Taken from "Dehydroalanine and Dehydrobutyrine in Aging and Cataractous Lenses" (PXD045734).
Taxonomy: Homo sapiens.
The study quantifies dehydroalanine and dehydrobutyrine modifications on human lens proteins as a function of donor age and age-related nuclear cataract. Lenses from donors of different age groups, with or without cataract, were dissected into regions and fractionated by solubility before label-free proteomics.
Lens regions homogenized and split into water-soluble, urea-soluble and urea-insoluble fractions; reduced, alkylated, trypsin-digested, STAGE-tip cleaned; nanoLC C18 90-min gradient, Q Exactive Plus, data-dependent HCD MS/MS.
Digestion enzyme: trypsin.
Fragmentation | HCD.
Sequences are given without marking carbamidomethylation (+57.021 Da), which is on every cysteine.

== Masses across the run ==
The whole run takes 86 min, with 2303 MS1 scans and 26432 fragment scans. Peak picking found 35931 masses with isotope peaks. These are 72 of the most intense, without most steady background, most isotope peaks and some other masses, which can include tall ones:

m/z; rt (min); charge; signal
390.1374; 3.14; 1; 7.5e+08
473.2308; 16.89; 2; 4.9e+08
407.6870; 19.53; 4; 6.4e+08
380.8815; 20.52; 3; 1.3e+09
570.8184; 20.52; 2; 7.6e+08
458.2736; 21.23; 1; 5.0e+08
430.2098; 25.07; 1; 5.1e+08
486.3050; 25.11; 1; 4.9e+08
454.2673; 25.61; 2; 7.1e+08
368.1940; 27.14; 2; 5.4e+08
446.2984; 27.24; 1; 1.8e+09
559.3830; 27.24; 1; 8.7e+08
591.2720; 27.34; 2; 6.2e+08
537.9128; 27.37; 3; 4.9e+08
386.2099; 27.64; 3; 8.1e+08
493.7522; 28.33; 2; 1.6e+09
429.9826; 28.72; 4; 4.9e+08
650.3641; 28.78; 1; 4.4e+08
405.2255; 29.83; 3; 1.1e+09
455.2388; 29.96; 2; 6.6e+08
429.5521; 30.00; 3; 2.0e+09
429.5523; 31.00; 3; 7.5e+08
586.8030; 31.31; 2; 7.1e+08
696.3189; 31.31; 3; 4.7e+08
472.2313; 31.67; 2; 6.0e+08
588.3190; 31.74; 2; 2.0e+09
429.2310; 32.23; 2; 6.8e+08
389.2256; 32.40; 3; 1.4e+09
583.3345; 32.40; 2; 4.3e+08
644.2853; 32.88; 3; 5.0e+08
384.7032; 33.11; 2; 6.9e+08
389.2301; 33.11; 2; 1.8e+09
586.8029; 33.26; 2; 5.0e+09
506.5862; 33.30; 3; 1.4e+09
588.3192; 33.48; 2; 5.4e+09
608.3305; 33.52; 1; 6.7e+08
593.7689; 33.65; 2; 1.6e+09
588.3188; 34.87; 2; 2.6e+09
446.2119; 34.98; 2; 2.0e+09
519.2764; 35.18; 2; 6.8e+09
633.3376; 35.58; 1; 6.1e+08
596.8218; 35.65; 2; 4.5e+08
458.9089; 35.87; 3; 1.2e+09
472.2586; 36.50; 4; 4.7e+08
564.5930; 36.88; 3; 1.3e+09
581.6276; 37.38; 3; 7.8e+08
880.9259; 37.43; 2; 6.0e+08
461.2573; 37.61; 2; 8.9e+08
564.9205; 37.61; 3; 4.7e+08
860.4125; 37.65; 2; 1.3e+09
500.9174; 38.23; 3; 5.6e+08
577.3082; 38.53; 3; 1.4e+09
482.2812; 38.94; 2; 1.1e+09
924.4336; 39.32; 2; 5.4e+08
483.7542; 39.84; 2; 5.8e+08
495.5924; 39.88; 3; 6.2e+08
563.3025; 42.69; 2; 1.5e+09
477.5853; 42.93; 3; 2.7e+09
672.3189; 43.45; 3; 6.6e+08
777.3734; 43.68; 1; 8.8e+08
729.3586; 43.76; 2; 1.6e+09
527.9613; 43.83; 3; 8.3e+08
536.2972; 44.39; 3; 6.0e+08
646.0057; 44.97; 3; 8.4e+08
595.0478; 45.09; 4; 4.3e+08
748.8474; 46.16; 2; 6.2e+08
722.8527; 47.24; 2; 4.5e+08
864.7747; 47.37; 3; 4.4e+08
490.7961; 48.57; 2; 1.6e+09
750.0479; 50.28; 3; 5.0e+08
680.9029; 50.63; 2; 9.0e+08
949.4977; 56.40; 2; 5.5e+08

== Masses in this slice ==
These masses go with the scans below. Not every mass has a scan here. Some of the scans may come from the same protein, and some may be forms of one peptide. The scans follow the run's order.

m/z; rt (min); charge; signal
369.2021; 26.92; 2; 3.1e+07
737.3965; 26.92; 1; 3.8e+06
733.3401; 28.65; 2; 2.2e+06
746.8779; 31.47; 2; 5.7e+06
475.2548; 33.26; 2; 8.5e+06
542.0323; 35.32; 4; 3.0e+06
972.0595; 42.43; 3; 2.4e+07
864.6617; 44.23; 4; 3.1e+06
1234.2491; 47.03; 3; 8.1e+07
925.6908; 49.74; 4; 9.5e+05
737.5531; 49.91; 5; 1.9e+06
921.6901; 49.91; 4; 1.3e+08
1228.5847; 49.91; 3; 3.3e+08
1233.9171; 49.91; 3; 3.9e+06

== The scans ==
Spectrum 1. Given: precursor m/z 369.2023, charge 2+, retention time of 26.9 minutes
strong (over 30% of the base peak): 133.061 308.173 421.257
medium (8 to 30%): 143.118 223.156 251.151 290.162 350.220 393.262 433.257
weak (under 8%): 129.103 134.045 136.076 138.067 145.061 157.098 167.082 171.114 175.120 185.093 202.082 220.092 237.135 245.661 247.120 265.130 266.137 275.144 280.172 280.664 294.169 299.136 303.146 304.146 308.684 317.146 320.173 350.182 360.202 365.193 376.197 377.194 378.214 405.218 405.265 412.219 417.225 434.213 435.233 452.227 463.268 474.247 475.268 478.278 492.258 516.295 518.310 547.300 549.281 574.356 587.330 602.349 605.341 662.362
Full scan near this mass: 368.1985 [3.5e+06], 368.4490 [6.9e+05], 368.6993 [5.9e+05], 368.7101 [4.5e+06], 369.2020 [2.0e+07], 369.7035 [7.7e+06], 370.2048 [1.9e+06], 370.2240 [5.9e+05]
Peptide call: AVHLPSGG
Estimated confidence: 99%
Fragment assignments: y2 (133.061); a2 (143.118); internal SG (145.061); internal PS-CO (157.098); internal PS-H2O (167.082); b2 (171.114); internal PS (185.093); y3-H2O (202.082); y3 (220.092); internal HL-CO (223.156); internal VH (237.135); internal HL (251.151); y6-H2O(2+) (275.144); b3-H2O (290.162); b6-H2O(2+) (294.169); y4-H2O (299.136); b3 (308.173); y4 (317.146); internal VHL (350.220); prec-H2O(2+) (360.202); a4 (393.262); y5-H2O (412.219); b4 (421.257); internal HLPS (435.233); b5 (518.310); y6-H2O (549.281); b6-H2O (587.330); b6 (605.341); b7 (662.362)

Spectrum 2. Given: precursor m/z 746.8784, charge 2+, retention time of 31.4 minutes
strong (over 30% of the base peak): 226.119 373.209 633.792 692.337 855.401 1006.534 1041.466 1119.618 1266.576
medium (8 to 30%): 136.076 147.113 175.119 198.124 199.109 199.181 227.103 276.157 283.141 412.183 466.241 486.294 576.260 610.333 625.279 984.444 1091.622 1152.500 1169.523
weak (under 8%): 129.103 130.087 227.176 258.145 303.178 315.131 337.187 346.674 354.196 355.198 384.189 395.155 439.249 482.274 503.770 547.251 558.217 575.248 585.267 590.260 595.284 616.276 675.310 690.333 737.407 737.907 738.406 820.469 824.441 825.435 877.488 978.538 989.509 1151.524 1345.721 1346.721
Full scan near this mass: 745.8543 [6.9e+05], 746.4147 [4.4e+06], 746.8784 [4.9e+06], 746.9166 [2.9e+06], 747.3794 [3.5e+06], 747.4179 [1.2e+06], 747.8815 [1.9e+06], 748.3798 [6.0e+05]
Peptide call: ILPQGEYPEYQR
Estimated confidence: 99%
Fragment assignments: immonium Y (136.076); y1 (175.119); internal PQ-CO (198.124); internal PE-CO (199.109); a2 (199.181); internal PQ (226.119); internal PE (227.103); b2 (227.176); internal PQG (283.141); y2 (303.178); internal QGE (315.131); internal PQGE (412.183); y3 (466.241); internal PQGEY (575.248); y9-H2O(2+) (576.260); y9(2+) (585.267); y4 (595.284); y10-NH3(2+) (625.279); y10(2+) (633.792); y5-NH3 (675.310); y11(2+) (690.333); y5 (692.337); y6 (855.401); y7 (984.444); y8 (1041.466); y9-H2O (1151.524); y9-NH3 (1152.500); y9 (1169.523); y10 (1266.576)

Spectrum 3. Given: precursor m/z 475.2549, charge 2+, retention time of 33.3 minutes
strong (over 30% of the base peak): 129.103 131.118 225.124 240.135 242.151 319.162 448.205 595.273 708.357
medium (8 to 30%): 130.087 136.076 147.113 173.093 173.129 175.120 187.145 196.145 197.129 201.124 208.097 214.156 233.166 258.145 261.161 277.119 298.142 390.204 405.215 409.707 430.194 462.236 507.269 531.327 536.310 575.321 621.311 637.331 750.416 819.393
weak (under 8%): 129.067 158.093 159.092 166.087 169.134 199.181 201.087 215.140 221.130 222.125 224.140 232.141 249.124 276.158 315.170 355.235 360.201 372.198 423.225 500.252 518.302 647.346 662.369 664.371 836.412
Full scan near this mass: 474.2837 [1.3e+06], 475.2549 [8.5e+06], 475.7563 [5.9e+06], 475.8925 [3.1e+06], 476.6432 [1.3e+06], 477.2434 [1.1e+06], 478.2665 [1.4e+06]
Peptide call: IQIFEKGD
Estimated confidence: 99%
Fragment assignments: a2 (214.156); b2-H2O (224.140); b2-NH3 (225.124); b2 (242.151); y5(2+) (298.142); y3 (319.162); b3 (355.235); internal IFE (390.204); internal FEK (405.215); y7-H2O(2+) (409.707); y4-H2O (430.194); y4 (448.205); internal FEKG (462.236); internal IFEK (518.302); y5 (595.273); y6 (708.357); y7-NH3 (819.393); y7 (836.412)

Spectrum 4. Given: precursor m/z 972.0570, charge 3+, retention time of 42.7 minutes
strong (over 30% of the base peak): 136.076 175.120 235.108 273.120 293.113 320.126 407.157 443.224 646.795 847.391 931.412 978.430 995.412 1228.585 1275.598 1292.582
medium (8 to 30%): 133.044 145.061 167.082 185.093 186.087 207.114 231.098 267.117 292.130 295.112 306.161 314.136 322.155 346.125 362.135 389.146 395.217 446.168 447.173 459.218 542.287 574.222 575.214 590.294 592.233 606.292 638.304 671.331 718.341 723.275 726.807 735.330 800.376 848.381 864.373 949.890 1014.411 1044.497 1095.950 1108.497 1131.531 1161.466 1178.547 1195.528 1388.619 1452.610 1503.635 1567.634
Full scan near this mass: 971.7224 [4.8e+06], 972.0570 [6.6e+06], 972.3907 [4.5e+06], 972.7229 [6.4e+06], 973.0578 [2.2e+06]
Peptide call: GDFSGQMYETTEDCPSIMEQ[+0.9840]FHM[+15.9949]R selected as M+1
Estimated confidence: 90%
Fragment assignments: immonium C(cam) (133.044); immonium Y (136.076); a2 (145.061); internal PS-H2O (167.082); y1 (175.120); internal PS (185.093); internal GQ (186.087); internal FS-CO (207.114); internal ET (231.098); internal FS (235.108); internal MY-CO (267.117); internal SGQ (273.120); a3 (292.130); internal YE (293.113); internal MY (295.112); b3 (320.126); y2 (322.155); internal TED (346.125); b4-H2O (389.146); y3-CH4SO (395.217); b4 (407.157); b5-H2O (446.168); internal TTED (447.173); y3 (459.218); y4-CH4SO (542.287); b6-H2O (574.222); b6-NH3 (575.214); b6 (592.233); y4 (606.292); y10(2+) (646.795); y5-CH4SO (671.331); b7 (723.275); y11(2+) (726.807); y5 (735.330); y6-CH4SO (800.376); y6 (864.373); y7-CH4SO (931.412); y15(2+) (949.890); y7 (995.412); y16(2+) (1014.411); y8-CH4SO (1044.497); y17(2+) (1095.950); y8 (1108.497); y9-CH4SO (1131.531); y18(2+) (1161.466); y9 (1195.528); y10-CH4SO (1228.585); y10 (1292.582); y11-CH4SO (1388.619); y11 (1452.610); y12-CH4SO (1503.635); y12 (1567.634)

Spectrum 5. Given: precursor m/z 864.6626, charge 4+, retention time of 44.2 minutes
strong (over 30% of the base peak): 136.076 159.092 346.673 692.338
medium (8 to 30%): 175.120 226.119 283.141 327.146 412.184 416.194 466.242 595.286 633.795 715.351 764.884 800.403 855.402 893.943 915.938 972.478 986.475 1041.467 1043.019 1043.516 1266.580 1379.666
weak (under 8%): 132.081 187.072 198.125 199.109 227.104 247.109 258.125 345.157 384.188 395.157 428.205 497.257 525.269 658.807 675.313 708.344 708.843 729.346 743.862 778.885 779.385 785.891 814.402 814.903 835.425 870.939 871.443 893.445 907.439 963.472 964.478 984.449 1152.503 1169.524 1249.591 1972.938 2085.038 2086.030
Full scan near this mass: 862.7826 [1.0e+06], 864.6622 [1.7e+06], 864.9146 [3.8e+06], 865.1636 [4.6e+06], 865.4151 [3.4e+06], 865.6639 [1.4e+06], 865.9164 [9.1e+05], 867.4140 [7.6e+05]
Relative to scan 2, this peptide measures about 1962.88 Da heavier. The peaks in common include scan 2's y4, y5, y6, y7, y8, y9, y10 and y10(2+).
Peptide call: GGTWAVYERPNFAGYMYILPQGEYPEYQR
Estimated confidence: 90%
Fragment assignments: immonium Y (136.076); immonium W (159.092); y1 (175.120); internal GE (187.072); internal PQ-CO (198.125); internal PE-CO (199.109); internal PQ (226.119); internal PE (227.104); internal WA (258.125); internal PQG (283.141); internal GTW-H2O (327.146); internal GTW (345.157); y5(2+) (346.673); internal PQGE (412.184); internal GTWA (416.194); y6(2+) (428.205); y3 (466.242); y4 (595.286); y10(2+) (633.795); y5-NH3 (675.313); y5 (692.338); y6 (855.402); y7 (984.449); y8 (1041.467); y9-NH3 (1152.503); y9 (1169.524); y10 (1266.580); y11 (1379.666)

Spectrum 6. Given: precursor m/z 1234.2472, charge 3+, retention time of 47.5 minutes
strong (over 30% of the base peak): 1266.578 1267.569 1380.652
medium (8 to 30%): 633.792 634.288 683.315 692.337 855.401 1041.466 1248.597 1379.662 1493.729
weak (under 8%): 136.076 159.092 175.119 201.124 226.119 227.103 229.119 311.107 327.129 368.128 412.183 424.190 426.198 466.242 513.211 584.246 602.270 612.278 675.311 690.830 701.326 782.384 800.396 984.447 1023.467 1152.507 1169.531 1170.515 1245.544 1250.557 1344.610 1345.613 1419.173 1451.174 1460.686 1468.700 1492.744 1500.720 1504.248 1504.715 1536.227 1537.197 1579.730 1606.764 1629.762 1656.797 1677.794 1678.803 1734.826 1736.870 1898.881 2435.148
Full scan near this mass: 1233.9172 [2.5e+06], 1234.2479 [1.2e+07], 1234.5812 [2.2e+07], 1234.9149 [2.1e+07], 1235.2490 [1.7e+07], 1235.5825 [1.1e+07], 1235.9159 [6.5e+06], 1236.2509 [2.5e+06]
Compared with scan 5, this peptide measures about 245.10 Da heavier. Recurring here: scan 5's y1, y3, y5, y6, y7 and y8.
Peptide call: VEGGTWAVYERPNFAGYM[+15.9949]YILPQ[+0.9840]GEYPEYQR
Estimated confidence: 65%
Other possibilities: VEGGTWAVYERPN[+0.9840]FAGYM[+15.9949]YILPQGEYPEYQR, probability 20%
Fragment assignments (top candidate): immonium Y (136.076); immonium W (159.092); y1 (175.119); a2 (201.124); internal PQ[+0.9840] (227.103); b2 (229.119); internal YM[+15.9949] (311.107); internal GYM[+15.9949] (368.128); internal M[+15.9949]YI (424.190); b5-H2O (426.198); y3 (466.242); b6-H2O (612.278); y10(2+) (634.288); y5-NH3 (675.311); b7-H2O (683.315); y11(2+) (690.830); y5 (692.337); b7 (701.326); b8-H2O (782.384); b8 (800.396); y6 (855.401); y7 (984.447); y8-H2O (1023.467); y8 (1041.466); y9-H2O (1152.507); y19-H2O(2+) (1169.531); y9 (1170.515); b11 (1248.597); y10 (1267.569); y11 (1380.652); y23-CH4SO(2+) (1419.173); y23(2+) (1451.174); y24-CH4SO(2+) (1468.700); y12 (1493.729); y24(2+) (1500.720); y25(2+) (1536.227); b14 (1606.764); y13 (1656.797); b15 (1677.794); b15 iso1 (1678.803); b16 (1734.826)

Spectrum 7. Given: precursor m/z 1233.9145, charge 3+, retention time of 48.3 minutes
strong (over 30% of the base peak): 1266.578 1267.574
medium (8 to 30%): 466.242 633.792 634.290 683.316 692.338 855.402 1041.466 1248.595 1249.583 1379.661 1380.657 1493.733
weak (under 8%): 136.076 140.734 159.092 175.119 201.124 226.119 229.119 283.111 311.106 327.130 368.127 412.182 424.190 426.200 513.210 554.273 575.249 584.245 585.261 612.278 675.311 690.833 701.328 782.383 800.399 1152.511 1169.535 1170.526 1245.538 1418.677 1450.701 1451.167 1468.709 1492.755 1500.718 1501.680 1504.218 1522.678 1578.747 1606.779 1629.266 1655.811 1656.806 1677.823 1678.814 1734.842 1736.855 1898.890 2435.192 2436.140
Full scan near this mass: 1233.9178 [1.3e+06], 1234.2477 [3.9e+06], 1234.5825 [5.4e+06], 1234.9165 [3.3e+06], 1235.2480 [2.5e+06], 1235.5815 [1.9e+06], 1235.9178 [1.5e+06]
Relative to scan 5, the neutral mass is about 244.10 Da heavier. The peaks in common include scan 5's y3, y5, y6, y8, y9, y10, y10(2+) and y11.
Peptide call: VEGGTWAVYERPNFAGYM[+15.9949]YILPQGEYPEYQR
Estimated confidence: 99%
Fragment assignments: immonium Y (136.076); immonium W (159.092); y1 (175.119); a2 (201.124); internal PQ (226.119); b2 (229.119); internal YM[+15.9949]-CO (283.111); internal YM[+15.9949] (311.106); internal GYM[+15.9949] (368.127); internal PQGE (412.182); internal M[+15.9949]YI (424.190); b5-H2O (426.200); y3 (466.242); internal PQGEY (575.249); y9(2+) (585.261); b6-H2O (612.278); y10(2+) (633.792); y10(2+) iso1 (634.290); y5-NH3 (675.311); b7-H2O (683.316); y5 (692.338); b7 (701.328); b8-H2O (782.383); b8 (800.399); y6 (855.402); y8 (1041.466); y9 (1169.535); b11 (1248.595); y10 (1266.578); y10 iso1 (1267.574); y11 (1379.661); y11 iso1 (1380.657); y12 (1492.755); b14 (1606.779); y13 (1655.811); y13 iso1 (1656.806); b16 (1734.842)

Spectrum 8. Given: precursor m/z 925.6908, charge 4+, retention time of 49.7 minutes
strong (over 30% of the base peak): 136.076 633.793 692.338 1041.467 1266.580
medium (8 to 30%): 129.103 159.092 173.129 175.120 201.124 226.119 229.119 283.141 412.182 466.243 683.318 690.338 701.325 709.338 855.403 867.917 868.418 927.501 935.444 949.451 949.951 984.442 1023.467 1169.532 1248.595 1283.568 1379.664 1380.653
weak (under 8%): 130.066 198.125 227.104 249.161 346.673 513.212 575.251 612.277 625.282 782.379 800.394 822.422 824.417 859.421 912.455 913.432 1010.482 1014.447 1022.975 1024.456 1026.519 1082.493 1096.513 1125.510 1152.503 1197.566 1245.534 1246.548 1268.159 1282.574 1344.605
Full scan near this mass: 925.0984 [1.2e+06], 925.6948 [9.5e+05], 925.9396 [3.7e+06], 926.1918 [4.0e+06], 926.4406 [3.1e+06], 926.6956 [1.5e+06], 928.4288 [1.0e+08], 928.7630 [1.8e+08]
Same neutral mass as scan 7, in a different charge state. Recurring here: scan 7's y3, y5, y6, y8, y9, y10, y10(2+) and y11.
Peptide call: VEGGTWAVYERPNFAGYM[+15.9949]YILPQGEYPEYQR
Estimated confidence: 99%
Fragment assignments: immonium Y (136.076); immonium W (159.092); y1 (175.120); internal PQ-CO (198.125); a2 (201.124); internal PQ (226.119); internal PE (227.104); b2 (229.119); internal PQG (283.141); y5(2+) (346.673); internal PQGE (412.182); y3 (466.243); internal PQGEY (575.251); b6-H2O (612.277); y10-NH3(2+) (625.282); y10(2+) (633.793); b7-H2O (683.318); y11(2+) (690.338); y5 (692.338); b7 (701.325); b8-H2O (782.379); b8 (800.394); y6 (855.403); b16(2+) (867.917); b16(2+) iso1 (868.418); b17(2+) (949.451); b17(2+) iso1 (949.951); y7 (984.442); b18-NH3(2+) (1014.447); b18(2+) (1022.975); b18(2+) iso1 (1023.467); y8 (1041.467); y9-NH3 (1152.503); y9 (1169.532); b11 (1248.595); y10 (1266.580); y11 (1379.664)

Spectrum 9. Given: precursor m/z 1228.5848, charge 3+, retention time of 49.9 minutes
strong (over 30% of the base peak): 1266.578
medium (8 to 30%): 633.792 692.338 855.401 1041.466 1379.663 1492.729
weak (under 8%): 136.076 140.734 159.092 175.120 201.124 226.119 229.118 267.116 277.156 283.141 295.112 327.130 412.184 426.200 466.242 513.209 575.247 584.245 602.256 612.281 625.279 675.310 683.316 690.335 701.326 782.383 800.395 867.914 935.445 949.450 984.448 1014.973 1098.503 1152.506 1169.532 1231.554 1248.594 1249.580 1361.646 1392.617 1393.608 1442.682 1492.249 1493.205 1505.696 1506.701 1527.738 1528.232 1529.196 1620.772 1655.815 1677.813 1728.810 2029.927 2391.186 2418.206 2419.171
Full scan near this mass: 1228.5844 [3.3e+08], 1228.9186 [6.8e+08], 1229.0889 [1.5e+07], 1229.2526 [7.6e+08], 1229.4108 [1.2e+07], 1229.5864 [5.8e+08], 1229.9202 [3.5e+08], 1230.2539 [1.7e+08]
Compared with scan 7, this peptide measures about 15.99 Da lighter. Recurring here: that scan's y6, y8, y9, y10, y10(2+), y11, y12 and y13.
Peptide call: VEGGTWAVYERPNFAGYMYILPQGEYPEYQR
Estimated confidence: 99%
Fragment assignments: immonium Y (136.076); immonium W (159.092); y1 (175.120); a2 (201.124); internal PQ (226.119); b2 (229.118); internal YM-CO (267.116); internal YI (277.156); internal PQG (283.141); internal YM (295.112); internal PQGE (412.184); b5-H2O (426.200); y3 (466.242); internal PQGEY (575.247); b6-H2O (612.281); y10-NH3(2+) (625.279); y10(2+) (633.792); y5-NH3 (675.310); b7-H2O (683.316); y11(2+) (690.335); y5 (692.338); b7 (701.326); b8-H2O (782.383); b8 (800.395); y6 (855.401); b16(2+) (867.914); b17(2+) (949.450); y7 (984.448); b18(2+) (1014.973); y8 (1041.466); y9-NH3 (1152.506); y9 (1169.532); b11 (1248.594); y10 (1266.578); y11-H2O (1361.646); y11 (1379.663); y23(2+) (1442.682); y12 (1492.729); y25(2+) (1527.738); y25(2+) iso1 (1528.232); y26(2+) (1620.772); y13 (1655.815); b15 (1677.813)

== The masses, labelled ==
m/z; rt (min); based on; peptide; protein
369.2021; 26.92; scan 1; AVHLPSGG; CRYGS
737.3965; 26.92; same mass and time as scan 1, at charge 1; AVHLPSGG; CRYGS
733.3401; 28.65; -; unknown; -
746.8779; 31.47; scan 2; ILPQGEYPEYQR; CRYGS
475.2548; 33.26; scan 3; IQIFEKGD; CRYGS
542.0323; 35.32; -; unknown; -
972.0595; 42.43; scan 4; GDFSGQMYETTEDCPSIMEQ[+0.9840]FHM[+15.9949]R selected as M+1; CRYGS
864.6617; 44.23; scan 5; GGTWAVYERPNFAGYMYILPQGEYPEYQR; CRYGS
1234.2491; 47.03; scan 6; VEGGTWAVYERPNFAGYM[+15.9949]YILPQ[+0.9840]GEYPEYQR (site uncertain); CRYGS
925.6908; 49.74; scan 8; VEGGTWAVYERPNFAGYM[+15.9949]YILPQGEYPEYQR; CRYGS
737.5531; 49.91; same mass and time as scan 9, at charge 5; VEGGTWAVYERPNFAGYMYILPQGEYPEYQR; CRYGS
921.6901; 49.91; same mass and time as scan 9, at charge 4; VEGGTWAVYERPNFAGYMYILPQGEYPEYQR; CRYGS
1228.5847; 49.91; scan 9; VEGGTWAVYERPNFAGYMYILPQGEYPEYQR; CRYGS
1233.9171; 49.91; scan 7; VEGGTWAVYERPNFAGYM[+15.9949]YILPQGEYPEYQR; CRYGS

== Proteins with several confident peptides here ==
- Scans 1, 2, 3, 4, 5, 6, 7, 8 and 9: 6 peptides of Gamma-crystallin S (CRYGS, P22914). These scans cover residues 42-72, 85-92 and 96-125 of its 178 residues.